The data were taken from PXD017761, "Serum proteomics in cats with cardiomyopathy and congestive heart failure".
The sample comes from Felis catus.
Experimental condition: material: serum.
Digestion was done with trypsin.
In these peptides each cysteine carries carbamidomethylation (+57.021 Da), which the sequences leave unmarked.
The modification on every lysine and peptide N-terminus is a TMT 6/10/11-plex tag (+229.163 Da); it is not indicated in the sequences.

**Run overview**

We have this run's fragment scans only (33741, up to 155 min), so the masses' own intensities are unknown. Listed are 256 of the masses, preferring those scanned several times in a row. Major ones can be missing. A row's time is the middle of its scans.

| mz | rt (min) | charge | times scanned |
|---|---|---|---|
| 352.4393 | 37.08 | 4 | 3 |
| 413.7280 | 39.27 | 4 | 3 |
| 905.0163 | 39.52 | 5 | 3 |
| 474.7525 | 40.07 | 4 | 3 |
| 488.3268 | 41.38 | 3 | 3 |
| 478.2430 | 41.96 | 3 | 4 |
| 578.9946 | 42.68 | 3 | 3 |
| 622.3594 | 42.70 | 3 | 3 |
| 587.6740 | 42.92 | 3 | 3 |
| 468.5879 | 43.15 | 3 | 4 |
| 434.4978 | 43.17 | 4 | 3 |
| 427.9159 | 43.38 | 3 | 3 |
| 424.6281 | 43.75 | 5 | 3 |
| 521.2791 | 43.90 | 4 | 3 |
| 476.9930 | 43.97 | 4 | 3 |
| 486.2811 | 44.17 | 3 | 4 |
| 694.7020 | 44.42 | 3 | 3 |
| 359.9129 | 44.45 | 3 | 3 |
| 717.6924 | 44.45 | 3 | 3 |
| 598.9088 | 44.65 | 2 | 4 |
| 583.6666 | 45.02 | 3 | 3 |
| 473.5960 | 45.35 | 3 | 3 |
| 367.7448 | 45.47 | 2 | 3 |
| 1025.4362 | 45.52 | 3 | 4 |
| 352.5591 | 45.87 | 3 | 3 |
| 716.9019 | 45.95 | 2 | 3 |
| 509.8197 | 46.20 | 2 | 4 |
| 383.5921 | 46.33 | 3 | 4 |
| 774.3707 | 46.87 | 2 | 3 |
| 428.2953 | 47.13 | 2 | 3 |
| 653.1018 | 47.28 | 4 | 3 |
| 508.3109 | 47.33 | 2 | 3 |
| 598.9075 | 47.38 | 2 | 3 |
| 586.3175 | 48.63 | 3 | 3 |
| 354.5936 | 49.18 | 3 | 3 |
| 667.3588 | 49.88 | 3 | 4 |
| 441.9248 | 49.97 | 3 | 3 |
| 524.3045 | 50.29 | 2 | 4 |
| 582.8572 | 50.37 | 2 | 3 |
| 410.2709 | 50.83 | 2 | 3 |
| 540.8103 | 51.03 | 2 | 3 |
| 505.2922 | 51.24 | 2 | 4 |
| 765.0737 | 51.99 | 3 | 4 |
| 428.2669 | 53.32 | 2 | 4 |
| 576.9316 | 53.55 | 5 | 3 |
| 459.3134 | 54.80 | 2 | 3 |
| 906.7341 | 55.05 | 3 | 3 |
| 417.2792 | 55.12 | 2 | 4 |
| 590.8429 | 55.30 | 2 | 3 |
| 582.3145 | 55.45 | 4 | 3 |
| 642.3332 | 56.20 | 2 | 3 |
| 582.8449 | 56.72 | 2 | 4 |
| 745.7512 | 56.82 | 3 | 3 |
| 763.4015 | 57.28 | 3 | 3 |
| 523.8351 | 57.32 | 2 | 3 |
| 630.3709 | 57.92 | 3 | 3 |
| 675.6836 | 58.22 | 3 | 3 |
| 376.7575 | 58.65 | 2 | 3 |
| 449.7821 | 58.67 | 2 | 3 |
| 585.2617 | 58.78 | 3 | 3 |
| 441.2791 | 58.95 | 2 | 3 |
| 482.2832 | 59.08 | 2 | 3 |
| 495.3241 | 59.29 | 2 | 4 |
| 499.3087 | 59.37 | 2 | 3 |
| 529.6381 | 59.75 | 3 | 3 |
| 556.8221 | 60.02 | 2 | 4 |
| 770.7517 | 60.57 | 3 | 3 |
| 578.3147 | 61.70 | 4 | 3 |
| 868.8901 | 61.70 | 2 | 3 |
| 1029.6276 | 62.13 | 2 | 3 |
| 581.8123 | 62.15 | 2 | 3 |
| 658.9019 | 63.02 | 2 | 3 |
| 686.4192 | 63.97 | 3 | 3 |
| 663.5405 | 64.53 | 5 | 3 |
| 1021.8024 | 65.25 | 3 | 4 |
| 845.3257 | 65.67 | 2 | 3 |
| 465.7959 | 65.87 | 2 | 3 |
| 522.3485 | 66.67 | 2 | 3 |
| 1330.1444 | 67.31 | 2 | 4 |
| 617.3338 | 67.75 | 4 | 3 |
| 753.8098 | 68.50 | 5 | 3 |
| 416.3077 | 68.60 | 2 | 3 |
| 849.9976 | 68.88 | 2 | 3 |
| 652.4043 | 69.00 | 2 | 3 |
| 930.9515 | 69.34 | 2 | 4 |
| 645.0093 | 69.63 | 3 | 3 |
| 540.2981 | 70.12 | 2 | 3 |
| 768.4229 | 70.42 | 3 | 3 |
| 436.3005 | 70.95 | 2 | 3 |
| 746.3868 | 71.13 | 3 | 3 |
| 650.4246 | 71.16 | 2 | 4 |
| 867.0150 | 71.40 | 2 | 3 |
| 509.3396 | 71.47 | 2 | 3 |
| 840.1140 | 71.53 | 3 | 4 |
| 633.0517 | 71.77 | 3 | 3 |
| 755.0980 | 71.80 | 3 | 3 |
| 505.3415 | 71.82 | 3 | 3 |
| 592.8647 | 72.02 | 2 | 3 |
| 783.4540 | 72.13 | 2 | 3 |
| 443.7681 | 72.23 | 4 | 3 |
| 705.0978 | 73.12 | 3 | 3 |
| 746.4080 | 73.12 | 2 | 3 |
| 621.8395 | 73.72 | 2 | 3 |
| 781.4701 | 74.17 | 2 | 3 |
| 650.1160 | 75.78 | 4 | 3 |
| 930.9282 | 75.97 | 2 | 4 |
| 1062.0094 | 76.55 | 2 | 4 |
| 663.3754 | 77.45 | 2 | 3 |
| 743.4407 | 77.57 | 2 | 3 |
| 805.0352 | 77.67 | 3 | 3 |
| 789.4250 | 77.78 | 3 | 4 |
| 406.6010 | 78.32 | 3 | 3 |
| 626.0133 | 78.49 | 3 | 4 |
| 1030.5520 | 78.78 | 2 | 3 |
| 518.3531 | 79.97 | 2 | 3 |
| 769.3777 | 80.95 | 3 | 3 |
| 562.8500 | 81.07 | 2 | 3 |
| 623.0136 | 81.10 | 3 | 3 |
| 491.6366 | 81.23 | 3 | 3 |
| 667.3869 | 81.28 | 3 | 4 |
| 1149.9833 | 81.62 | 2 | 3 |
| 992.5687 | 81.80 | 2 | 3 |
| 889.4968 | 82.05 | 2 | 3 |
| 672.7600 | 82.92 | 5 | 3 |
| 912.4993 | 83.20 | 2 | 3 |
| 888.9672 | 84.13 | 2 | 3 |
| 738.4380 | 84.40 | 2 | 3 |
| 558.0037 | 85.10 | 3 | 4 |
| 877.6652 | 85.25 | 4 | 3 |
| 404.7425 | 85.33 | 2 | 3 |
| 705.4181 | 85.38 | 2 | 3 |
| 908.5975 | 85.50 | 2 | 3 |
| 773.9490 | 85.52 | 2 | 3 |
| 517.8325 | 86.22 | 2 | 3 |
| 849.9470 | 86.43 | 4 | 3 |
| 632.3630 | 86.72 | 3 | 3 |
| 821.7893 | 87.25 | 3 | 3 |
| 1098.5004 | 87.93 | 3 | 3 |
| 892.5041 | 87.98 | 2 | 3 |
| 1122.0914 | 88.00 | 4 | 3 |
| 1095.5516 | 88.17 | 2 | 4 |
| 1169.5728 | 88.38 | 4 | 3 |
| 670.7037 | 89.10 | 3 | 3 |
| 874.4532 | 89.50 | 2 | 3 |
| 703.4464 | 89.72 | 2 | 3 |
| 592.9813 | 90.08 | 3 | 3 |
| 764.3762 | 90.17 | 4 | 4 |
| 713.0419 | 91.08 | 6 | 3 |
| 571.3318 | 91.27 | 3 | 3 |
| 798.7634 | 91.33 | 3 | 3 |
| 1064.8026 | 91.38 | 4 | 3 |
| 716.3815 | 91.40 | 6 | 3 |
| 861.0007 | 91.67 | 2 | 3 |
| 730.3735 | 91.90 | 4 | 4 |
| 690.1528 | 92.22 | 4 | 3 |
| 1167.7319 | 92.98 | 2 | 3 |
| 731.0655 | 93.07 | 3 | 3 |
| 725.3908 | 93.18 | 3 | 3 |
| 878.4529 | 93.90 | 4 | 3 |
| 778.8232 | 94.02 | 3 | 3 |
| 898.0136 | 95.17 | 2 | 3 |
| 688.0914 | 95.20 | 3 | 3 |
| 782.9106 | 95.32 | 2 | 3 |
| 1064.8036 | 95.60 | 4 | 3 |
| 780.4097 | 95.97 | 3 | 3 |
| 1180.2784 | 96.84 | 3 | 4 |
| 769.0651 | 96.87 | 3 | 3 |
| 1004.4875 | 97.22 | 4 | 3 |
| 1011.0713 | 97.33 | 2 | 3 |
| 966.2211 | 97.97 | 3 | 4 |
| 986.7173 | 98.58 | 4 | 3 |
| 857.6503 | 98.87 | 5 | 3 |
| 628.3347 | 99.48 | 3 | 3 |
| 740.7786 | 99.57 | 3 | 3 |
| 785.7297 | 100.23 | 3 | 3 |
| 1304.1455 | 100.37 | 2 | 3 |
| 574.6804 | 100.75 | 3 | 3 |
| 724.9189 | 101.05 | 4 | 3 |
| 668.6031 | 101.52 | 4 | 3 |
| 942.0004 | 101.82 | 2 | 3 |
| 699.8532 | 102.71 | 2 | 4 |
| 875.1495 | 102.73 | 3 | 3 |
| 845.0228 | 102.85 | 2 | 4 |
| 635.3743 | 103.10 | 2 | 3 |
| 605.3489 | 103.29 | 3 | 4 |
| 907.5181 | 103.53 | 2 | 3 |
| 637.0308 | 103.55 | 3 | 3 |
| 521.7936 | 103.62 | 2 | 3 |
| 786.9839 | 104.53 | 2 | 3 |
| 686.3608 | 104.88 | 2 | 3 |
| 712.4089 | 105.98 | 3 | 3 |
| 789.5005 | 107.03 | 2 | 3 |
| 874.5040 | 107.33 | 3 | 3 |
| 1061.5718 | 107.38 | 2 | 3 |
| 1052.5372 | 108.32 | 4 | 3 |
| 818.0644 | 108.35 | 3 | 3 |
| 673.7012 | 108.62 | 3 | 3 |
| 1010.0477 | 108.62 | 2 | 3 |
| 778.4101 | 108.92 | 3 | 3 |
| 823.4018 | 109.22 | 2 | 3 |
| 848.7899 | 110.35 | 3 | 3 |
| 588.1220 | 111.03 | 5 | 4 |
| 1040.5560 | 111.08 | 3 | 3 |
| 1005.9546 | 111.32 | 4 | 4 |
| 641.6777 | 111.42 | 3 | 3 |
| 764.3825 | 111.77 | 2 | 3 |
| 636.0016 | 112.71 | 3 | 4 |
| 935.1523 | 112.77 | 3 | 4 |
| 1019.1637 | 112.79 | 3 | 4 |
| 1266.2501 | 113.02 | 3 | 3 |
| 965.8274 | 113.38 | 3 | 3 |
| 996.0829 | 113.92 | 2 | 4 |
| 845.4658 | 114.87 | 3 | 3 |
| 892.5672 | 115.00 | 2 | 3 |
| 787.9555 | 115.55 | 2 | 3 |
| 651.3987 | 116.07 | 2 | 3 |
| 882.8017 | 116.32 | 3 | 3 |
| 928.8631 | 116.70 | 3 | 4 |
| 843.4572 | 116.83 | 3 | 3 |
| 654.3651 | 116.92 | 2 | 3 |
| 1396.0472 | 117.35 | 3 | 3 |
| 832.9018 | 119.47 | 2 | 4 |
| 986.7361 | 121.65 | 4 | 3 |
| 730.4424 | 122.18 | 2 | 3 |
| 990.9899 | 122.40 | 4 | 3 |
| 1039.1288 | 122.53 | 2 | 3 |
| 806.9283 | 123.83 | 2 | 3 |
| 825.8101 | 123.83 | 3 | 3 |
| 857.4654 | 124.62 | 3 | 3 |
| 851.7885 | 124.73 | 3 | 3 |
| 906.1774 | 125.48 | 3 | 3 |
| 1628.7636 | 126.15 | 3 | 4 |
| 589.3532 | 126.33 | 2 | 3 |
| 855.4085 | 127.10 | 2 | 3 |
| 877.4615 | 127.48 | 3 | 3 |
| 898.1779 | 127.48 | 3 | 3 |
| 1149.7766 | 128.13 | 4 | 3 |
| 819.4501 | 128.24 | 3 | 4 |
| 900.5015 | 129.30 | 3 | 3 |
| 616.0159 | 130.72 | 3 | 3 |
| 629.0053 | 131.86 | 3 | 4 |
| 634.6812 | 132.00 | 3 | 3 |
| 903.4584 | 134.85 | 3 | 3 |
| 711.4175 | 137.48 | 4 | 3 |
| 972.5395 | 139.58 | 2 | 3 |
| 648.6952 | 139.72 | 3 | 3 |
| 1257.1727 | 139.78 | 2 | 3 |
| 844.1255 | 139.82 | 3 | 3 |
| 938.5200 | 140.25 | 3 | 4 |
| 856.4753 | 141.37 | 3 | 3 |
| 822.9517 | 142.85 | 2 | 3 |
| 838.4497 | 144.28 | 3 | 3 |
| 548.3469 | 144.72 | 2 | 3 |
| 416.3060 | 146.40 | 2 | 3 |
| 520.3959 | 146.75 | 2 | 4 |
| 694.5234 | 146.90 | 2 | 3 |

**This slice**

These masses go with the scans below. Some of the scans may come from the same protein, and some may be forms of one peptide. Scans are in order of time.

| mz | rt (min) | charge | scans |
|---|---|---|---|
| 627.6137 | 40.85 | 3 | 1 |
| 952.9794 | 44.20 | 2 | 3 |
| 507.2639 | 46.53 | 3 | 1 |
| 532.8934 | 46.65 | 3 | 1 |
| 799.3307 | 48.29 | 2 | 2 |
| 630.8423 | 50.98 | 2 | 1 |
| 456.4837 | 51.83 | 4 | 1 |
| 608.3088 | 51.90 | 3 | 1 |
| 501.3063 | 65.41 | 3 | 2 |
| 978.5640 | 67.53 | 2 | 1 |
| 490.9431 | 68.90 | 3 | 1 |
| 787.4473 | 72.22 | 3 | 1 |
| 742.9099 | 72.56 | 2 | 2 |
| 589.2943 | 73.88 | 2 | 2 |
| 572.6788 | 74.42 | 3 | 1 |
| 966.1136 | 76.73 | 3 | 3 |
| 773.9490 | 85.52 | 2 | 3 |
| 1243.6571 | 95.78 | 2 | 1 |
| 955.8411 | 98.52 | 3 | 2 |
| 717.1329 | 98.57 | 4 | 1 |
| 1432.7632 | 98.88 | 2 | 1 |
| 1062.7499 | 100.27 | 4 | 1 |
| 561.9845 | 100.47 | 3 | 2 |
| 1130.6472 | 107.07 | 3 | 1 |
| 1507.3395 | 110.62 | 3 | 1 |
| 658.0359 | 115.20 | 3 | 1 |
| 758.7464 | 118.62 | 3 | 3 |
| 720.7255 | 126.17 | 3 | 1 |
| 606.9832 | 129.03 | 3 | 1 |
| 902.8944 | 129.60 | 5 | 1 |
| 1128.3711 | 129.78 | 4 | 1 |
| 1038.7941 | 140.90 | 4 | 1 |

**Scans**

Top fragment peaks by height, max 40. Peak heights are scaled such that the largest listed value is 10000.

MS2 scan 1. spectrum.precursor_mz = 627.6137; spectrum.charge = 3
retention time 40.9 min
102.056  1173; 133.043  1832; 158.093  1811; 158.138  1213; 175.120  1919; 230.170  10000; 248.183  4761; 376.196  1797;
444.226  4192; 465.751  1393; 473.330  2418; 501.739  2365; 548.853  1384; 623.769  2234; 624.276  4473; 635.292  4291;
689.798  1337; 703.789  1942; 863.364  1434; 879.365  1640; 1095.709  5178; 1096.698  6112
Potential peptides:
1. QREEDDEDCVNSR	99%
From: Alpha-2-macroglobulin (A2M, A0ABI7YCN6)
Fragment assignments: 230.170: intact tag | 635.292: y5 | 444.226: b5 2+ | 501.739: b6 2+ | 623.769: b8 2+ | 703.789: b9 2+ | 175.120: y1 | 133.043: C(cam) immonium | 158.093: y1-NH3 | 376.196: y3 | 879.365: y7 | 102.056: E immonium

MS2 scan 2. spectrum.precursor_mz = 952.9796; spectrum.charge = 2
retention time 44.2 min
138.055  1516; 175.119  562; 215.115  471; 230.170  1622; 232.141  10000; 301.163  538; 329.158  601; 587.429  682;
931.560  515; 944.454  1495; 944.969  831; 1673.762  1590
Potential peptides:
1. KQESHCICGN[Deamidated]GR	70%
From: Alpha-2-macroglobulin (A2M, A0ABI7YCN6), if the peptide is right
Fragment assignments: 232.141: y2 | 230.170: intact tag | 944.454: parent-NH3 2+ | 587.429: b1 | 329.158: y3-H2O | 175.119: y1 | 931.560: b4 | 215.115: y2-NH3

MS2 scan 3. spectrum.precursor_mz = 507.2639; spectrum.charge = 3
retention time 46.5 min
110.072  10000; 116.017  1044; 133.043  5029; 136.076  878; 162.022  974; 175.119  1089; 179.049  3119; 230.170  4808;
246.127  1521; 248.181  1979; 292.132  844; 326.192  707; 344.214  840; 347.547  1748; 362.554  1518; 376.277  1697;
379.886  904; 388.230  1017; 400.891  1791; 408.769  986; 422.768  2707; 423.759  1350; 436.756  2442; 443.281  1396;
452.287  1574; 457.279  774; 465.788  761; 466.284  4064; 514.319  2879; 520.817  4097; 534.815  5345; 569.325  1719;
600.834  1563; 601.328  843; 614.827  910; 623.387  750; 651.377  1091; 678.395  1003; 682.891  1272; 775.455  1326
Potential peptides:
1. KQESHCIC	98%
From: Alpha-2-macroglobulin (A2M, A0ABI7YCN6)
Fragment assignments: 110.072: H immonium | 534.815: b5 2+ | 133.043: C(cam) immonium | 230.170: intact tag | 466.284: b4 2+ | 179.049: y1 | 422.768: b3 2+ | 614.827: b6 2+ | 292.132: y2 | 457.279: b4-H2O 2+

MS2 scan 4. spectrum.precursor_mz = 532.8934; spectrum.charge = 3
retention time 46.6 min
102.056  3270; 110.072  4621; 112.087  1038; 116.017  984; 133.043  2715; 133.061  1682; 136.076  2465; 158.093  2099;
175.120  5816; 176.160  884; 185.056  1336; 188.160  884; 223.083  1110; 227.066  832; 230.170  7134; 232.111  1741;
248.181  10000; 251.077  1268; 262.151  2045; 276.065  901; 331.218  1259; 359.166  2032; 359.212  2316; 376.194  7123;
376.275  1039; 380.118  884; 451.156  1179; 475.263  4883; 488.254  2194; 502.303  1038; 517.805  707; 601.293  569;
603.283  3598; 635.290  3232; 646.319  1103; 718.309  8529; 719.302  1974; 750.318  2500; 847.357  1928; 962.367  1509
Relative to scan 1, the neutral mass is about 284.16 Da lighter. The peaks in common include scan 1's y1, y3 and y5.
Potential peptides:
1. EEDDEDCVNSR	99%
From: Alpha-2-macroglobulin (A2M, A0ABI7YCN6)
Fragment assignments: 718.309: b4 | 230.170: intact tag | 376.194: y3 | 175.120: y1 | 475.263: y4 | 603.283: b3 | 102.056: E immonium | 635.290: y5 | 133.043: C(cam) immonium | 750.318: y6 | 359.212: b1 | 488.254: b2 | 158.093: y1-NH3 | 262.151: y2 | 359.166: y3-NH3 | 847.357: b5 | 962.367: b6 | 331.218: a1 | 112.087: R-NH3 immonium | 276.065: DC internal

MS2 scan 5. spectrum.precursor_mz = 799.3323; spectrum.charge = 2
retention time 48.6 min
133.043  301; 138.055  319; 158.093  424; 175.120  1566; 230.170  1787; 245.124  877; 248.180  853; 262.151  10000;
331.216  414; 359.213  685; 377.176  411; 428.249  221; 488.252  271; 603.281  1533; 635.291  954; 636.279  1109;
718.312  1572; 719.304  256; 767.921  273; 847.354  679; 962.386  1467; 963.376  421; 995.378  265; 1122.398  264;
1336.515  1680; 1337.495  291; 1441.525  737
Compared with scan 4, this peptide measures about 0.99 Da heavier. Shared peaks include scan 4's b1, b2, b3, b4, b5, b6, y1 and y2. Shifted by that mass: scan 4's y3 to 377.176, y5 to 636.279.
Potential peptides:
1. EEDDEDCVN[Deamidated]SR	99%
From: Alpha-2-macroglobulin (A2M, A0ABI7YCN6)
Fragment assignments: 262.151: y2 | 230.170: intact tag | 1336.515: b9 | 718.312: b4 | 175.120: y1 | 603.281: b3 | 962.386: b6 | 636.279: y5 | 245.124: y2-NH3 | 359.213: b1 | 847.354: b5 | 158.093: y1-NH3 | 331.216: a1 | 377.176: y3 | 133.043: C(cam) immonium | 488.252: b2 | 995.378: y8 | 1122.398: b7

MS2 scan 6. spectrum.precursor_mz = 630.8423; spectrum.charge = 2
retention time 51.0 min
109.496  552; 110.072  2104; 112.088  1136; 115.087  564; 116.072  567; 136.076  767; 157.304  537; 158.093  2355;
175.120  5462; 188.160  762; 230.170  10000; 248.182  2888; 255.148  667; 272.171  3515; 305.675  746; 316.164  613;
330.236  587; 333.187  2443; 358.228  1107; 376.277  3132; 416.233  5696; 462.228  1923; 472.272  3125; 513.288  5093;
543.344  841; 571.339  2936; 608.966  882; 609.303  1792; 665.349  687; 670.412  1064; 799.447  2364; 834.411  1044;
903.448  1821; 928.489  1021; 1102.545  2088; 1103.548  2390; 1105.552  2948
Potential peptides:
1. QNVVEESAR	99%
From: Alpha-2-macroglobulin (A2M, A0ABI7YCN6)
Fragment assignments: 230.170: intact tag | 175.120: y1 | 472.272: b2 | 571.339: b3 | 333.187: y3 | 799.447: b5 | 158.093: y1-NH3 | 462.228: y4 | 903.448: y8 | 112.088: R-NH3 immonium | 358.228: b1 | 670.412: b4 | 928.489: b6 | 543.344: a3 | 316.164: y3-NH3 | 330.236: a1

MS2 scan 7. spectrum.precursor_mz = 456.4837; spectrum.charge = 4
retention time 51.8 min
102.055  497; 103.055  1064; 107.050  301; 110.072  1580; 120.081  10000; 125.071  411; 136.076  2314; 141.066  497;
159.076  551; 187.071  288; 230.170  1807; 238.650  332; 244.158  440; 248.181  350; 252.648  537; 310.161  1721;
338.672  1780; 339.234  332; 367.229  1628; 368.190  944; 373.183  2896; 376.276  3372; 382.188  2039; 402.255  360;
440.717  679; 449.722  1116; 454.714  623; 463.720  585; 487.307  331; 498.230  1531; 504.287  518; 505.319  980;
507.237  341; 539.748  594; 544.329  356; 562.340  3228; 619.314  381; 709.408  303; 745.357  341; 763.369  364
Potential peptides:
1. HHDGSYSTFGEK	99%
From: Alpha-2-macroglobulin (A2M, A0ABI7YCN6)
Fragment assignments: 120.081: F immonium | 376.276: y1 | 562.340: y3 | 373.183: b5-H2O 2+ | 136.076: Y immonium | 382.188: b5 2+ | 230.170: intact tag | 338.672: b4 2+ | 310.161: b3 2+ | 367.229: b1 | 110.072: H immonium | 498.230: b7-H2O 2+ | 505.319: y2 | 454.714: b6-H2O 2+ | 463.720: b6 2+ | 159.076: GE-CO internal | 252.648: b2 2+ | 504.287: b2 | 102.055: E immonium | 244.158: y2-H2O 2+ | 619.314: b3 | 763.369: b5 | 544.329: y3-H2O | 745.357: b5-H2O | 507.237: b7 2+ | 339.234: a1 | 487.307: y2-H2O | 709.408: y4 | 187.071: GE internal

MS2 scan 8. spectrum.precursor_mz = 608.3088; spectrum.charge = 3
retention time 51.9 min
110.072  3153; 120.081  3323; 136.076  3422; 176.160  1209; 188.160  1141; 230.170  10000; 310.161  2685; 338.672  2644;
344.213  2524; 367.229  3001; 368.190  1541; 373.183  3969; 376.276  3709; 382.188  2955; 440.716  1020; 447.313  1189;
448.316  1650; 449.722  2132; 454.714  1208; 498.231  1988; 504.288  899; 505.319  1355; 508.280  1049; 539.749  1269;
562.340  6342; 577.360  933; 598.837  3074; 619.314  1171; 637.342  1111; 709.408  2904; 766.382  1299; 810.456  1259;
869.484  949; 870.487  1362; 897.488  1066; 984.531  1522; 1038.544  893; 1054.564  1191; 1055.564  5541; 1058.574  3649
The same neutral mass as scan 7, in a different charge state and at about the same time. Recurring here: that scan's b3, b3 2+, b4 2+, b5 2+, y1, y2, y3 and y4.
Potential peptides:
1. HHDGSYSTFGEK	99%
From: Alpha-2-macroglobulin (A2M, A0ABI7YCN6)
Fragment assignments: 230.170: intact tag | 562.340: y3 | 373.183: b5-H2O 2+ | 376.276: y1 | 136.076: Y immonium | 120.081: F immonium | 110.072: H immonium | 367.229: b1 | 382.188: b5 2+ | 709.408: y4 | 310.161: b3 2+ | 338.672: b4 2+ | 498.231: b7-H2O 2+ | 505.319: y2 | 810.456: y5 | 454.714: b6-H2O 2+ | 619.314: b3 | 897.488: y6 | 504.288: b2

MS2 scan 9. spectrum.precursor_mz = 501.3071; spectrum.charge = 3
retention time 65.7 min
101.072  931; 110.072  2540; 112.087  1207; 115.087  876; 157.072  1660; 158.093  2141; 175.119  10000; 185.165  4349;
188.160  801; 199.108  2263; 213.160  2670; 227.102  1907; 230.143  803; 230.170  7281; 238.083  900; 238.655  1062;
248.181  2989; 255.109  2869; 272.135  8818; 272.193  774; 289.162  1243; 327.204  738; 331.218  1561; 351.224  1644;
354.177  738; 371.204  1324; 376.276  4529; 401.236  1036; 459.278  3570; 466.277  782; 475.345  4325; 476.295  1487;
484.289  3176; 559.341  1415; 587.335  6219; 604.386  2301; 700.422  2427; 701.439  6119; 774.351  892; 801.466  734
Potential peptides:
1. TQQLTPEVK	99%
From: Alpha-2-macroglobulin (A2M, A0ABI7YCN6)
Fragment assignments: 230.170: intact tag | 587.335: b3 | 701.439: y4 | 376.276: y1 | 475.345: y2 | 459.278: b2 | 700.422: b4 | 604.386: y3 | 351.224: y4 2+ | 331.218: b1 | 559.341: a3 | 101.072: Q immonium | 801.466: b5

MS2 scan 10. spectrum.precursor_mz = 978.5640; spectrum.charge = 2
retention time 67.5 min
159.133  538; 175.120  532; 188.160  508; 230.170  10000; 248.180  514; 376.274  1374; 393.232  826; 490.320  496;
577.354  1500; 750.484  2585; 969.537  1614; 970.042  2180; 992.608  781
Potential peptides:
1. YKIENCLSNK	99%
From: Alpha-2-macroglobulin (A2M, A0ABI7YCN6)
Fragment assignments: 230.170: intact tag | 750.484: b2 | 970.042: parent-NH3 2+ | 577.354: y3 | 376.274: y1 | 393.232: b1 | 992.608: b4 | 490.320: y2

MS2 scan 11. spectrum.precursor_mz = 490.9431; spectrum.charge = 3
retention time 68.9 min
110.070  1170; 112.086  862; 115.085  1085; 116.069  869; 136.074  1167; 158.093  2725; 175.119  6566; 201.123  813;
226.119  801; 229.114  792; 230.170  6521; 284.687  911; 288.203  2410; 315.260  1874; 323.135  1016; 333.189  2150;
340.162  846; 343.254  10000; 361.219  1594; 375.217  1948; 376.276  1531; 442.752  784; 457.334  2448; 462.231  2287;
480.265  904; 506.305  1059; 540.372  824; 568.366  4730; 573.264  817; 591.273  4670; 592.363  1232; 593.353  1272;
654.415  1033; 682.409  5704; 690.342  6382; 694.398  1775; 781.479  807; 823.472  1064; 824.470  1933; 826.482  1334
Against scan 6, this peptide measures about 210.14 Da heavier. The peaks in common include that scan's y1, y3 and y4. Moved by the same mass: that scan's b1 to 568.366 (b3 here), b2 to 682.409 (b4 here), b3 to 781.479 (b5 here).
Potential peptides:
1. LPQNVVEESAR	99%
From: Alpha-2-macroglobulin (A2M, A0ABI7YCN6)
Fragment assignments: 343.254: b1 | 175.119: y1 | 230.170: intact tag | 690.342: y6 | 682.409: b4 | 568.366: b3 | 591.273: y5 | 158.093: y1-NH3 | 462.231: y4 | 333.189: y3 | 315.260: a1 | 654.415: a4 | 112.086: R-NH3 immonium | 340.162: PQN internal | 540.372: a3 | 573.264: y5-H2O | 781.479: b5 | 226.119: PQ internal

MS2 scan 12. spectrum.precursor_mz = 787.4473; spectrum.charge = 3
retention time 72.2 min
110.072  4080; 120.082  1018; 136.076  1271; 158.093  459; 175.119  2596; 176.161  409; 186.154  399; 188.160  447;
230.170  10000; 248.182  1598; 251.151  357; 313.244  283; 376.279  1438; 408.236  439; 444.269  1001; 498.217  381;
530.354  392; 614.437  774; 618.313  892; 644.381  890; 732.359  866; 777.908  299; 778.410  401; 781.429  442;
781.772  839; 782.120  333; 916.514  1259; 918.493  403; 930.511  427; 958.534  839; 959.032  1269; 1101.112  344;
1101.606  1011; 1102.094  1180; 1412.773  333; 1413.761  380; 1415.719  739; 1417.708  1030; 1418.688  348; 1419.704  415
Potential peptides:
1. VDLSFRPAQSLPASHVHLR selected as M+1	90%
From: Alpha-2-macroglobulin (A2M, A0ABI7YCN6)
Fragment assignments: 230.170: intact tag | 110.072: H immonium | 175.119: y1 | 959.032: b16-H2O 2+ | 916.514: y8 | 120.082: F immonium | 444.269: b2 | 644.381: b4 | 958.534: y17 2+ | 158.093: y1-NH3 | 781.429: parent-NH3 3+ | 408.236: y3-NH3 | 918.493: b15 2+ | 1412.773: y13

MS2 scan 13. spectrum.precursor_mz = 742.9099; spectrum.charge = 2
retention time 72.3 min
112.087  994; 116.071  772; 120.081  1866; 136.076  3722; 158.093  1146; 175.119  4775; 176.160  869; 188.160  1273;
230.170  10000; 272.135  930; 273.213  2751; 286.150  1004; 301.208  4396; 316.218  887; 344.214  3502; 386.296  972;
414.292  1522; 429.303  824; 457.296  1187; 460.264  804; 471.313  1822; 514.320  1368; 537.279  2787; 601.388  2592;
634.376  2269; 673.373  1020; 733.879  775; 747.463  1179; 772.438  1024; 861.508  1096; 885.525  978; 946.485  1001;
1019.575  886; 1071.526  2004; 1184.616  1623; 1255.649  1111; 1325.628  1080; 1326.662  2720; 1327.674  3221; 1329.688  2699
Potential peptides:
1. AIGYLNTGYQR	99%
From: Alpha-2-macroglobulin (A2M, A0ABI7YCN6)
Fragment assignments: 230.170: intact tag | 175.119: y1 | 301.208: b1 | 136.076: Y immonium | 273.213: a1 | 634.376: b4 | 1071.526: y9 | 471.313: b3 | 1184.616: y10 | 414.292: b2 | 747.463: b5 | 158.093: y1-NH3 | 861.508: b6 | 286.150: y2-NH3 | 112.087: R-NH3 immonium | 386.296: a2 | 1019.575: b8

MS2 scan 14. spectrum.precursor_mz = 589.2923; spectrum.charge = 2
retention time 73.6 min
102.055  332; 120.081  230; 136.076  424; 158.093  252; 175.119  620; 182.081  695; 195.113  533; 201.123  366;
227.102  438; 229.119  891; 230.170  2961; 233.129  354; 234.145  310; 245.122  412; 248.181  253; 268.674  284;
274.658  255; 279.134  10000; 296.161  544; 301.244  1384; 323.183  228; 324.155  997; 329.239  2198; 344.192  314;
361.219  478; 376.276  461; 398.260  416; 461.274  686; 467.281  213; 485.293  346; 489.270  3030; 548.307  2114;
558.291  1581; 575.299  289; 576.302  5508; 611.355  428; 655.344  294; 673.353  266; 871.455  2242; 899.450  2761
Potential peptides:
1. VCSPPEPY	99%
From: Alpha-2-macroglobulin (A2M, A0ABI7YCN6)
Fragment assignments: 279.134: y2 | 576.302: b3 | 489.270: b2 | 230.170: intact tag | 899.450: b6 | 871.455: a6 | 329.239: b1 | 548.307: a3 | 558.291: b3-H2O | 301.244: a1 | 324.155: PPE internal | 182.081: y1 | 461.274: a2 | 195.113: PP internal | 227.102: PE internal | 136.076: Y immonium | 102.055: E immonium | 655.344: b4-H2O | 673.353: b4

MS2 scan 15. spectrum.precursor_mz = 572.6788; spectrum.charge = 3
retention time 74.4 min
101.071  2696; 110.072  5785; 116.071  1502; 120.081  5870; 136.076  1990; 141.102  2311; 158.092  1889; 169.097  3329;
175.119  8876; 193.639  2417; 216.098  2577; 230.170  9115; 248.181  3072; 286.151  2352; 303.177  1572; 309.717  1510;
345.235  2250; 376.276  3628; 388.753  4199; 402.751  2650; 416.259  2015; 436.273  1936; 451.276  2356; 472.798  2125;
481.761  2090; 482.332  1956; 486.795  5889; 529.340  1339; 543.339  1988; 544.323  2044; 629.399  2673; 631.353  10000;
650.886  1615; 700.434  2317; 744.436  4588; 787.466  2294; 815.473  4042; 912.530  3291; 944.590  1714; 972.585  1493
Potential peptides:
1. RLFASPAISQLQR	99%
From: Alpha-2-macroglobulin (A2M, A0ABI7YCN6)
Fragment assignments: 631.353: y5 | 230.170: intact tag | 175.119: y1 | 486.795: b7 2+ | 120.081: F immonium | 744.436: y6 | 815.473: y7 | 169.097: PA internal | 912.530: y8 | 101.071: Q immonium | 629.399: b3-NH3 | 402.751: b5 2+ | 216.098: SQ internal | 193.639: b1 2+ | 451.276: b6 2+ | 286.151: y2-NH3 | 700.434: b4-NH3 | 141.102: PA-CO internal | 787.466: b5-NH3 | 544.323: y4 | 416.259: y3 | 543.339: b8 2+ | 482.332: b2-NH3 | 158.092: y1-NH3 | 944.590: a7 | 650.886: b10 2+ | 303.177: y2 | 972.585: b7

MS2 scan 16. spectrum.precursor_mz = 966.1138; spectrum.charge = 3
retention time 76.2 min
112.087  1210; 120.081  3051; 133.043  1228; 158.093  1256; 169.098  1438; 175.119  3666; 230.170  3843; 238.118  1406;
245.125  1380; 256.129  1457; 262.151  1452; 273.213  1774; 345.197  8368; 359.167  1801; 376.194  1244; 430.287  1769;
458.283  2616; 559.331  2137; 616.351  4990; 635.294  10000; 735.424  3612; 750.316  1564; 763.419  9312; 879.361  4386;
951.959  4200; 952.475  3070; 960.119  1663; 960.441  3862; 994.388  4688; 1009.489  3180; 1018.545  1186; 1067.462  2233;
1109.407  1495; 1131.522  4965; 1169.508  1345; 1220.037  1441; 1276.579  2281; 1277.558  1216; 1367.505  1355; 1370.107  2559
Compared with scan 1, the neutral mass is about 1015.50 Da heavier. Recurring here: that scan's y1, y3, y5 and y7. Shifted by that mass, divided by the ion's charge: that scan's b6 2+ to 1009.489 (b16 2+ here), b8 2+ to 1131.522 (b18 2+ here).
Potential peptides:
1. DLTGFPASLNQREEDDEDCVNSR	99%
From: Alpha-2-macroglobulin (A2M, A0ABI7YCN6)
Fragment assignments: 635.294: y5 | 763.419: b5 | 345.197: b1 | 616.351: b4 | 1131.522: b18 2+ | 994.388: y8 | 879.361: y7 | 960.441: parent-NH3 3+ | 230.170: intact tag | 175.119: y1 | 735.424: a5 | 1009.489: b16 2+ | 120.081: F immonium | 458.283: b2 | 1276.579: y22 2+ | 1067.462: y18 2+ | 559.331: b3 | 359.167: y3-NH3 | 430.287: a2 | 960.119: parent-H2O 3+ | 750.316: y6 | 1109.407: y9 | 256.129: PAS internal | 262.151: y2 | 1220.037: y21 2+ | 169.098: PA internal | 238.118: PAS-H2O internal | 245.125: y2-NH3 | 1367.505: y11 | 1169.508: y20 2+ | 158.093: y1-NH3 | 376.194: y3 | 133.043: C(cam) immonium | 112.087: R-NH3 immonium | 1018.545: b8

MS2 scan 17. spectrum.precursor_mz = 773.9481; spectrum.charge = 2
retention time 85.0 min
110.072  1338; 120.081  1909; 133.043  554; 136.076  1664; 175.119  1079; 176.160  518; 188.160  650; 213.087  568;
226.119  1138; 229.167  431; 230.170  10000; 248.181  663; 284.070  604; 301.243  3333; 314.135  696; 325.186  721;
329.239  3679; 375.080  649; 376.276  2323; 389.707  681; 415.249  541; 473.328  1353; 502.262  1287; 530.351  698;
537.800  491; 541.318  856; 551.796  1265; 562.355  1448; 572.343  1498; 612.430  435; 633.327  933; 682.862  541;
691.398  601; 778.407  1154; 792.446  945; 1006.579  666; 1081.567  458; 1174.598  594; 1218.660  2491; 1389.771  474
Potential peptides:
1. VPDTITEWK	99%
From: Alpha-2-macroglobulin (A2M, A0ABI7YCN6)
Fragment assignments: 230.170: intact tag | 329.239: b1 | 301.243: a1 | 1218.660: y8 | 376.276: y1 | 562.355: y2 | 792.446: y4 | 541.318: b3 | 314.135: PDT internal | 1006.579: y6 | 691.398: y3

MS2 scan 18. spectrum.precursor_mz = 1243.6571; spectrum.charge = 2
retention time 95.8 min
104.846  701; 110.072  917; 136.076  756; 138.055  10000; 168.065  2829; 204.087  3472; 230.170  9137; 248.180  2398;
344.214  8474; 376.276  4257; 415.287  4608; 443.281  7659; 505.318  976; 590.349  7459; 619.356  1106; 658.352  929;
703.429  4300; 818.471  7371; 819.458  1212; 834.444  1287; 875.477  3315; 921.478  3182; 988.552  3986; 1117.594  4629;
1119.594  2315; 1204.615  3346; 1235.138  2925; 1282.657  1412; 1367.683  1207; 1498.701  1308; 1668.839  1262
Potential peptides:
1. NVFIN[Deamidated]GIMYSPVSNTNEK	98%
From: Alpha-2-macroglobulin (A2M, A0ABI7YCN6)
Fragment assignments: 230.170: intact tag | 344.214: b1 | 443.281: b2 | 590.349: b3 | 818.471: b5 | 1117.594: y8 | 415.287: a2 | 703.429: b4 | 376.276: y1 | 988.552: b7 | 1204.615: y9 | 875.477: b6 | 921.478: y6 | 1235.138: parent-NH3 2+ | 1119.594: b8 | 1282.657: b9 | 834.444: y5 | 1668.839: y13 | 1367.683: y10 | 619.356: y3 | 505.318: y2 | 136.076: Y immonium

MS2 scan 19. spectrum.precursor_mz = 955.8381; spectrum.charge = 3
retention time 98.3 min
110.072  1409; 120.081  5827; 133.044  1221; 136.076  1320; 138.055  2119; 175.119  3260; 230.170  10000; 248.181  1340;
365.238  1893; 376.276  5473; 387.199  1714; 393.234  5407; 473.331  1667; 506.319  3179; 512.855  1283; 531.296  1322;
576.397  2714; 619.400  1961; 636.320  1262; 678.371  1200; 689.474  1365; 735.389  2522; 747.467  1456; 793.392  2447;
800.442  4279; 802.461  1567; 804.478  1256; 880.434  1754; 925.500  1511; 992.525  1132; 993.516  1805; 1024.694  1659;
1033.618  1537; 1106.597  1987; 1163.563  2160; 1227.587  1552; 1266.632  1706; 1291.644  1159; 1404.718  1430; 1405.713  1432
Potential peptides:
1. EATFN[Deamidated]SLLCPPDTGVSEQLSLK	99%
From: Alpha-2-macroglobulin (A2M, A0ABI7YCN6)
Fragment assignments: 230.170: intact tag | 120.081: F immonium | 376.276: y1 | 800.442: y13 2+ | 576.397: y3 | 793.392: b5 | 1106.597: b8 | 993.516: b7 | 880.434: b6 | 1266.632: b9 | 1033.618: y7 | 689.474: y4 | 531.296: b3 | 133.044: C(cam) immonium | 678.371: b4

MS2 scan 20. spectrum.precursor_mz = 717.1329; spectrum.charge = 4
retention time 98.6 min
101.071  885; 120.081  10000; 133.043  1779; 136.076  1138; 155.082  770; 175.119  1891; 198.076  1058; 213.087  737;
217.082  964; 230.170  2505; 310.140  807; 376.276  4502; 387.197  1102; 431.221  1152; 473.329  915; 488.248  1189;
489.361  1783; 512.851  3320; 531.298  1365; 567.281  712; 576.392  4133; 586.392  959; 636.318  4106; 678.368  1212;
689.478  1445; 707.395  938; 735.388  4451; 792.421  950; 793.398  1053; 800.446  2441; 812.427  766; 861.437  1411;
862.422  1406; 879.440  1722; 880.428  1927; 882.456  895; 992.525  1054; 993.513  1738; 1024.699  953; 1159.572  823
Potential peptides:
1. EATFNSLLCPPDTGVSEQLSLK selected as M+1	45%
2. EATFN[Deamidated]SLLCPPDTGVSEQLSLK	40%
From: Alpha-2-macroglobulin (A2M, A0ABI7YCN6)
Fragment assignments, assuming the first: 120.081: F immonium | 376.276: y1 | 576.392: y3 | 230.170: intact tag | 800.446: y13 2+ | 489.361: y2 | 133.043: C(cam) immonium | 879.440: b6 | 689.478: y4 | 861.437: b6-H2O | 862.422: b6-NH3 | 531.298: b3 | 678.368: b4 | 992.525: b7 | 217.082: DT internal | 101.071: Q immonium | 310.140: PPD internal | 213.087: PD internal | 567.281: PPDTGV internal

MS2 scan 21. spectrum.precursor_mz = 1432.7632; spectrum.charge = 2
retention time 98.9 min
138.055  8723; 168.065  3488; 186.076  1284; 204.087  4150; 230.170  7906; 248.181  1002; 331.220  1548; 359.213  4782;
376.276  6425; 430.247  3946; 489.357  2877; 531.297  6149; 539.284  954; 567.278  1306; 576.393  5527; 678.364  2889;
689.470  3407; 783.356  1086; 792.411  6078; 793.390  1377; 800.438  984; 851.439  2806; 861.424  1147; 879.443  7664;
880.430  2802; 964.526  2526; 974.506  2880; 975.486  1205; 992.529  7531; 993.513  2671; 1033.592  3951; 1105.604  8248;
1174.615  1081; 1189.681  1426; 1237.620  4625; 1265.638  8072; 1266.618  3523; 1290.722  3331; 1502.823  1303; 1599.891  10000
Against scan 19, the neutral mass is about 0.98 Da lighter. The peaks in common include scan 19's b3, b4, y1, y3, y4 and y13 2+. Shifted by that mass: that scan's b5 to 792.411, b6 to 879.443, b7 to 992.529, b8 to 1105.604, b9 to 1265.638.
Potential peptides:
1. EATFNSLLCPPDTGVSEQLSLK	99%
From: Alpha-2-macroglobulin (A2M, A0ABI7YCN6)
Fragment assignments: 1599.891: y13 | 1105.604: b8 | 1265.638: b9 | 230.170: intact tag | 879.443: b6 | 992.529: b7 | 376.276: y1 | 531.297: b3 | 792.411: b5 | 576.393: y3 | 359.213: b1 | 1033.592: y7 | 430.247: b2 | 689.470: y4 | 1290.722: y10 | 678.364: b4 | 974.506: b7-H2O | 489.357: y2 | 851.439: a6 | 964.526: a7 | 331.220: a1 | 1189.681: y9 | 567.278: PPDTGV internal | 1502.823: y12 | 975.486: b7-NH3 | 861.424: b6-H2O | 800.438: y13 2+

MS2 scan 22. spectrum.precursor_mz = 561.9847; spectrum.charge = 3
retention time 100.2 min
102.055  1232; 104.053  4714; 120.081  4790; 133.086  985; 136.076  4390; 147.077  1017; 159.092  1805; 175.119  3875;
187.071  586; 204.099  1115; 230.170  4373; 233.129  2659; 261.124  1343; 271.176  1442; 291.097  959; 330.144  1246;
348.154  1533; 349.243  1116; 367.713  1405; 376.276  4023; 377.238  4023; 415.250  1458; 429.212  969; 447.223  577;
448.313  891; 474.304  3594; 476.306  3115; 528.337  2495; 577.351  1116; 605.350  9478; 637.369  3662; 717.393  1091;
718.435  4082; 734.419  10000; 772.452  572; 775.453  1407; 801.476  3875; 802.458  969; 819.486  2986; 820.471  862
Potential peptides:
1. FVELTMPYSVIR	99%
From: Alpha-2-macroglobulin (A2M, A0ABI7YCN6)
Fragment assignments: 734.419: y6 | 605.350: b3 | 120.081: F immonium | 104.053: M immonium | 136.076: Y immonium | 230.170: intact tag | 718.435: b4 | 377.238: b1 | 175.119: y1 | 801.476: b5-H2O | 637.369: y5 | 474.304: y4 | 476.306: b2 | 819.486: b5 | 233.129: PY-CO internal | 348.154: PYS internal | 271.176: y2-NH3 | 367.713: y6 2+ | 261.124: PY internal | 330.144: PYS-H2O internal | 102.055: E immonium | 577.351: a3 | 349.243: a1 | 717.393: y6-NH3 | 448.313: a2 | 447.223: PYSV internal

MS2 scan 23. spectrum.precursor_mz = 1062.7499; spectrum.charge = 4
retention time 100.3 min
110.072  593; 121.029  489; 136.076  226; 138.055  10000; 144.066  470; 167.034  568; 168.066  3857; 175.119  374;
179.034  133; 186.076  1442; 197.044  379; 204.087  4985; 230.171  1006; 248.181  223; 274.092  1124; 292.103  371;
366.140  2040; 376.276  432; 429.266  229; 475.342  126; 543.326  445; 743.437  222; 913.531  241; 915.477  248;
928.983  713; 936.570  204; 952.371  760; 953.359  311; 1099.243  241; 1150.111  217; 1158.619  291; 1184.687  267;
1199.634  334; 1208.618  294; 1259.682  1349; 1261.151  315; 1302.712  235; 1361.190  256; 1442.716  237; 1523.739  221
Potential peptides:
1. AGALCLSNDTGLGLSLPASLR plus an N-glycan near 1931 Da; its composition is open, taking the precursor as the M+2 isotope peak	90%
From: Alpha-2-macroglobulin (A2M, A0ABI7YCN6)
Fragment assignments: 138.055: oxonium HexNAc fragment | 204.087: oxonium HexNAc | 168.066: oxonium HexNAc-2H2O | 366.140: oxonium HexHexNAc | 186.076: oxonium HexNAc-H2O | 1259.682: Y1 2+ | 230.171: intact tag | 144.066: oxonium HexNAc fragment | 543.326: y5 | 175.119: y1 | 1184.687: y12 | 1361.190: Y2 2+ | 913.531: y9 | 1442.716: b13-NH3 | 429.266: b3 | 743.437: y7

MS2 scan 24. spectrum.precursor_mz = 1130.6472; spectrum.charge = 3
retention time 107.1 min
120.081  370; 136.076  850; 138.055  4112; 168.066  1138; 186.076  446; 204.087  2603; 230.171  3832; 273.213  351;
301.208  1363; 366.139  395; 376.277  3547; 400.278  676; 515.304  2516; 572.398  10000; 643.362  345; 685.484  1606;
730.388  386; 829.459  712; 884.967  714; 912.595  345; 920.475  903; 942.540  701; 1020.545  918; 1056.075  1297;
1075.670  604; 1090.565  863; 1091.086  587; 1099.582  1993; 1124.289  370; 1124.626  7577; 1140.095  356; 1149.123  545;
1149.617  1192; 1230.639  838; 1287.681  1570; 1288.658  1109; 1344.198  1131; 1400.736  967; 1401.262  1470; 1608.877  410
Potential peptides:
1. AVDQSVLLM[Oxidation]RPEAELSAASVYNLLPVK selected as M+2	85%
From: Alpha-2-macroglobulin (A2M, A0ABI7YCN6)
Fragment assignments: 572.398: y3 | 1124.626: parent-NH3 3+ iso1 | 230.171: intact tag | 376.277: y1 | 515.304: b3 | 685.484: y4 | 301.208: b1 | 136.076: Y immonium | 829.459: b6 | 942.540: b7 | 400.278: b2 | 1075.670: y7 | 730.388: b5 | 1124.289: parent-NH3 3+ | 273.213: a1 | 912.595: y6 | 643.362: b4

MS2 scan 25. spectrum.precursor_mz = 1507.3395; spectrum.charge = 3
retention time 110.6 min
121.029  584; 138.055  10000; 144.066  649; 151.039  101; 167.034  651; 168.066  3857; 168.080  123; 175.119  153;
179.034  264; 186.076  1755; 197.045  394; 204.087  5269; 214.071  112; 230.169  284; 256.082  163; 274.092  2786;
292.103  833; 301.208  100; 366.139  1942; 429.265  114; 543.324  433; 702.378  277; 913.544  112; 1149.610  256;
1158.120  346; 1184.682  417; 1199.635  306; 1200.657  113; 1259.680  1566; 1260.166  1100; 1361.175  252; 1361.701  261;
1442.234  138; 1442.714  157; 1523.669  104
Potential peptides:
1. AGALCLSN[Glycan:HexNAc4Hex5NeuAc2]DTGLGLSLPASLR	90%
From: Alpha-2-macroglobulin (A2M, A0ABI7YCN6)
Fragment assignments: 138.055: oxonium HexNAc fragment | 204.087: oxonium HexNAc | 168.066: oxonium HexNAc-2H2O | 274.092: oxonium NeuAc-H2O | 366.139: oxonium HexHexNAc | 186.076: oxonium HexNAc-H2O | 1259.680: Y1 2+ | 292.103: oxonium NeuAc | 144.066: oxonium HexNAc fragment | 543.324: y5 | 1184.682: y12 | 1158.120: Y0 2+ | 230.169: intact tag | 702.378: b5 | 1442.714: b13-NH3 | 175.119: y1 | 1442.234: Y3 2+ | 429.265: b3 | 913.544: y9 | 301.208: b1

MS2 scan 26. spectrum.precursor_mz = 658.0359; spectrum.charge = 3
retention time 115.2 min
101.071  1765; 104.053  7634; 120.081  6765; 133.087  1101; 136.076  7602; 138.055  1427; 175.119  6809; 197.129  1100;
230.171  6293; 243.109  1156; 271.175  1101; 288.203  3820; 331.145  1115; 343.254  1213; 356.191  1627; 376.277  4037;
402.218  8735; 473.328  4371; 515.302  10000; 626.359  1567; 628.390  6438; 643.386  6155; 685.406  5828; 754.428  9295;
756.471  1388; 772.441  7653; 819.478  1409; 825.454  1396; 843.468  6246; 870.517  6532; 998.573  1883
Potential peptides:
1. GDILGSAMQNIQNLLR	99%
From: Alpha-2-macroglobulin (A2M, A0ABI7YCN6)
Fragment assignments: 515.302: b3 | 754.428: b6-H2O | 402.218: b2 | 772.441: b6 | 104.053: M immonium | 175.119: y1 | 870.517: y7 | 628.390: b4 | 230.171: intact tag | 843.468: b7 | 643.386: y5 | 685.406: b5 | 288.203: y2 | 998.573: y8 | 101.071: Q immonium | 356.191: QNI internal | 626.359: y5-NH3 | 825.454: b7-H2O | 756.471: y6 | 243.109: QN internal | 331.145: AMQ internal | 271.175: y2-NH3

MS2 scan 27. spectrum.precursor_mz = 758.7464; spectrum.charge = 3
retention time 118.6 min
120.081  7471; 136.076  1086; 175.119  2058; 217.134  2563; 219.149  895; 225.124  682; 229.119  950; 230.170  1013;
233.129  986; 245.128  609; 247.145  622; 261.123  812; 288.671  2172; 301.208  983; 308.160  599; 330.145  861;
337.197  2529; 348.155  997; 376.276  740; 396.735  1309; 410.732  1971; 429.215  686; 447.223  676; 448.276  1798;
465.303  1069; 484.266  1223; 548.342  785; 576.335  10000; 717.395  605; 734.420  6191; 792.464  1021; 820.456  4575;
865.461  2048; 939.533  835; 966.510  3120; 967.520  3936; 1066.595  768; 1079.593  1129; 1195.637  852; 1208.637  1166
Against scan 22, the neutral mass is about 590.29 Da heavier. Shared peaks include scan 22's y1 and y6. Moved by the same mass: that scan's b1 to 967.520 (b6 here), b2 to 1066.595 (b7 here), b3 to 1195.637 (b8 here).
Potential peptides:
1. AFQPFFVELTMPYSVIR	99%
From: Alpha-2-macroglobulin (A2M, A0ABI7YCN6)
Fragment assignments: 576.335: b3 | 120.081: F immonium | 734.420: y6 | 820.456: b5 | 967.520: b6 | 966.510: y8 | 217.134: PF-CO internal | 175.119: y1 | 865.461: y7 | 448.276: b2 | 1208.637: y10 | 1079.593: y9 | 136.076: Y immonium | 792.464: a5 | 230.170: intact tag | 348.155: PYS internal | 233.129: PY-CO internal | 301.208: b1 | 229.119: VE internal | 219.149: FV-CO internal | 330.145: PYS-H2O internal | 1195.637: b8 | 939.533: a6 | 261.123: PY internal | 548.342: a3 | 1066.595: b7 | 447.223: PYSV internal | 247.145: FV internal | 245.128: PF internal | 717.395: y6-NH3

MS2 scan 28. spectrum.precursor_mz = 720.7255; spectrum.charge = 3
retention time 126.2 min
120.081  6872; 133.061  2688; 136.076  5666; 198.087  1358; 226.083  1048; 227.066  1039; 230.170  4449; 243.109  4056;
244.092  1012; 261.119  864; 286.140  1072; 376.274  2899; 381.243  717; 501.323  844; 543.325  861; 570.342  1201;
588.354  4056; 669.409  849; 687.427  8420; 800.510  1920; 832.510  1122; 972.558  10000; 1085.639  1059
Potential peptides:
1. ASISVLGDILGSAMQNIQN	90%
From: Alpha-2-macroglobulin (A2M, A0ABI7YCN6)
Fragment assignments: 972.558: b8 | 687.427: b5 | 230.170: intact tag | 243.109: y2-H2O | 588.354: b4 | 133.061: y1 | 800.510: b6 | 570.342: b4-H2O | 286.140: LGD internal | 1085.639: b9 | 244.092: y2-NH3 | 261.119: y2 | 669.409: b5-H2O | 501.323: b3

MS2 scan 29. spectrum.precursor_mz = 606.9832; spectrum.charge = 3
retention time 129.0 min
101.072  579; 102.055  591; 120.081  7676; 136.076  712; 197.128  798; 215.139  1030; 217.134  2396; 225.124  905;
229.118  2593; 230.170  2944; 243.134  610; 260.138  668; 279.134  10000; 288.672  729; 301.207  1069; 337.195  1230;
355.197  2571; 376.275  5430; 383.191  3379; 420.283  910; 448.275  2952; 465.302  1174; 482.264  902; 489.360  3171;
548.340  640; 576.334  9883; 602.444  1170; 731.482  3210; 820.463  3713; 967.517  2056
Relative to scan 27, the neutral mass is about 455.29 Da lighter. Shared peaks include scan 27's b1, b2, b3, b5 and b6. Shifted by that mass: scan 27's y6 to 279.134 (y2 here).
Potential peptides:
1. AFQPFFVELTMPY	99%
From: Alpha-2-macroglobulin (A2M, A0ABI7YCN6)
Fragment assignments: 279.134: y2 | 576.334: b3 | 120.081: F immonium | 820.463: b5 | 448.275: b2 | 230.170: intact tag | 229.118: VE internal | 967.517: b6 | 301.207: b1 | 215.139: LT internal | 420.283: a2 | 225.124: EL-H2O internal | 197.128: LT-H2O internal | 136.076: Y immonium | 548.340: a3 | 243.134: EL internal | 102.055: E immonium | 101.072: Q immonium

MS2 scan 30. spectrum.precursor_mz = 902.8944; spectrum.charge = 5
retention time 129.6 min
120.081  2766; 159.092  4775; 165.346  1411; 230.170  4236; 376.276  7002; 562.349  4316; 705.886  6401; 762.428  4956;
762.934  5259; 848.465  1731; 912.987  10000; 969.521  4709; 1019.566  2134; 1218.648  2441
Potential peptides:
1. KYFPETWIWDLVAVDASGVAEVGVTVPDTITEWK selected as M+1	60%
From: Alpha-2-macroglobulin (A2M, A0ABI7YCN6), if the peptide is right
Fragment assignments: 912.987: b10 2+ | 376.276: y1 | 705.886: b7 2+ | 762.934: b8 2+ iso1 | 762.428: b8 2+ | 159.092: W immonium | 969.521: b11 2+ | 562.349: y2 | 120.081: F immonium | 1218.648: y8

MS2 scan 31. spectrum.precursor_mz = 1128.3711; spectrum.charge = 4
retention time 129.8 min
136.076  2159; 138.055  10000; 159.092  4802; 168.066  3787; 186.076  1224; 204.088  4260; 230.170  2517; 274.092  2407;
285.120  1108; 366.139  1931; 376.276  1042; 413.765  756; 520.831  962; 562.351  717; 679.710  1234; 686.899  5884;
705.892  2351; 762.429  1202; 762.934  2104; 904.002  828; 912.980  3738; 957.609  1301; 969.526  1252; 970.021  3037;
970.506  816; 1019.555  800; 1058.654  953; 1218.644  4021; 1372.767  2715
Potential peptides:
1. KYFPETWIWDLVAVDASGVAEVGVTVPDTITEWK selected as M+1	60%
From: Alpha-2-macroglobulin (A2M, A0ABI7YCN6), if the peptide is right
Fragment assignments: 159.092: W immonium | 1218.644: y8 | 912.980: b10 2+ | 970.021: b11 2+ iso1 | 230.170: intact tag | 705.892: b7 2+ | 136.076: Y immonium | 762.934: b8 2+ iso1 | 969.526: b11 2+ | 762.429: b8 2+ | 376.276: y1 | 562.351: y2

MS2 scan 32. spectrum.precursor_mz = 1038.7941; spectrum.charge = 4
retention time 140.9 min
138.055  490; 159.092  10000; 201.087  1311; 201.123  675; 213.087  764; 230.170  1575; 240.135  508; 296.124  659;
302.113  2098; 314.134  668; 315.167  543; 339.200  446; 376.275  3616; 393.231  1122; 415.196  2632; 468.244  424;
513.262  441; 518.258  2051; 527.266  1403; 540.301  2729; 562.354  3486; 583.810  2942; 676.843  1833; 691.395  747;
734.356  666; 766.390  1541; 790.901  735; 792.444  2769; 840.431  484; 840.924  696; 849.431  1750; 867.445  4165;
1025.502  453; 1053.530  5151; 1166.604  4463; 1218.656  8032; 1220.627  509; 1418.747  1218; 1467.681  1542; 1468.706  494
Compared with scan 17, the neutral mass is about 2605.27 Da heavier. Shared peaks include that scan's y1, y2, y3, y4 and y8.
Potential peptides:
1. YFPETWIWDLVAVDASGVAEVGVTVPDTITEWK	90%
From: Alpha-2-macroglobulin (A2M, A0ABI7YCN6)
Fragment assignments: 159.092: W immonium | 1218.656: y8 | 1053.530: b6 | 1166.604: b7 | 867.445: b5 | 376.275: y1 | 562.354: y2 | 792.444: y4 | 540.301: b2 | 415.196: IWD internal | 302.113: WD internal | 849.431: b5-H2O | 230.170: intact tag | 766.390: b4 | 201.087: AE internal | 393.231: b1 | 213.087: PD internal | 691.395: y3 | 201.123: VT internal | 314.134: PDT internal | 296.124: PDT-H2O internal | 315.167: ASGV internal

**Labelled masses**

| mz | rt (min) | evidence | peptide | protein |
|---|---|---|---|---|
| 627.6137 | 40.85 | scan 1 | QREEDDEDCVNSR | A2M |
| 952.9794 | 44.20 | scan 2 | KQESHCICGN[Deamidated]GR (uncertain) | A2M, if the peptide is right |
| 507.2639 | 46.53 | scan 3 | KQESHCIC | A2M |
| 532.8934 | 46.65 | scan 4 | EEDDEDCVNSR | A2M |
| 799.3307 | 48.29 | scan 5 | EEDDEDCVN[Deamidated]SR | A2M |
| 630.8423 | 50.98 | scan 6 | QNVVEESAR | A2M |
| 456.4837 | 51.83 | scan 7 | HHDGSYSTFGEK | A2M |
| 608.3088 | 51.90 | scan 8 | HHDGSYSTFGEK | A2M |
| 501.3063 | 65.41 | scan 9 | TQQLTPEVK | A2M |
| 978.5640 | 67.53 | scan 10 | YKIENCLSNK | A2M |
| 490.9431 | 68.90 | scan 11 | LPQNVVEESAR | A2M |
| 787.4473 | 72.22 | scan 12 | VDLSFRPAQSLPASHVHLR selected as M+1 | A2M |
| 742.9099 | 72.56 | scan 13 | AIGYLNTGYQR | A2M |
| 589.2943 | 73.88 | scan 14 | VCSPPEPY | A2M |
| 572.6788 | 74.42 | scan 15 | RLFASPAISQLQR | A2M |
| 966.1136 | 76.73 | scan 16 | DLTGFPASLNQREEDDEDCVNSR | A2M |
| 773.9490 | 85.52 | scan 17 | VPDTITEWK | A2M |
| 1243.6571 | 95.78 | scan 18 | NVFIN[Deamidated]GIMYSPVSNTNEK | A2M |
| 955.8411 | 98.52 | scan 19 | EATFN[Deamidated]SLLCPPDTGVSEQLSLK | A2M |
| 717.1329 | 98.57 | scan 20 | EATFNSLLCPPDTGVSEQLSLK selected as M+1 (uncertain) | A2M |
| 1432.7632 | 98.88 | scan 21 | EATFNSLLCPPDTGVSEQLSLK | A2M |
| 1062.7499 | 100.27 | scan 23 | AGALCLSNDTGLGLSLPASLR, glycosylated (about 1931 Da of glycan, composition uncertain), taking the precursor as the M+2 isotope peak | A2M |
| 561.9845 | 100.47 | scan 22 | FVELTMPYSVIR | A2M |
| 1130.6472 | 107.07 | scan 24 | AVDQSVLLM[Oxidation]RPEAELSAASVYNLLPVK selected as M+2 | A2M |
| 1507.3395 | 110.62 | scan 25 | AGALCLSN[Glycan:HexNAc4Hex5NeuAc2]DTGLGLSLPASLR | A2M |
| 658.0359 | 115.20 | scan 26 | GDILGSAMQNIQNLLR | A2M |
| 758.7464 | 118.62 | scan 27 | AFQPFFVELTMPYSVIR | A2M |
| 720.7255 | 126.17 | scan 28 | ASISVLGDILGSAMQNIQN | A2M |
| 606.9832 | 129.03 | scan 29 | AFQPFFVELTMPY | A2M |
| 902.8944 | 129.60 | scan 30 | KYFPETWIWDLVAVDASGVAEVGVTVPDTITEWK selected as M+1 (uncertain) | A2M, if the peptide is right |
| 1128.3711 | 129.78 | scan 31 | KYFPETWIWDLVAVDASGVAEVGVTVPDTITEWK selected as M+1 (uncertain) | A2M, if the peptide is right |
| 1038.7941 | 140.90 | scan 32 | YFPETWIWDLVAVDASGVAEVGVTVPDTITEWK | A2M |

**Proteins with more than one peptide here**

- Scans 1, 3, 4, 5, 6, 7, 8, 9, 10, 11, 12, 13, 14, 15, 16, 17, 18, 19, 20, 21, 22, 23, 24, 25, 26, 27, 28, 29 and 32: 24 peptides of Alpha-2-macroglobulin (A2M, A0ABI7YCN6). These scans cover residues 547-575, 588-655, 679-686, 693-705, 726-796, 832-839, 903-957, 983-991, 994-1004 and 1010-1021 of its 1464 residues. Scans 2, 30 and 31 may belong here too.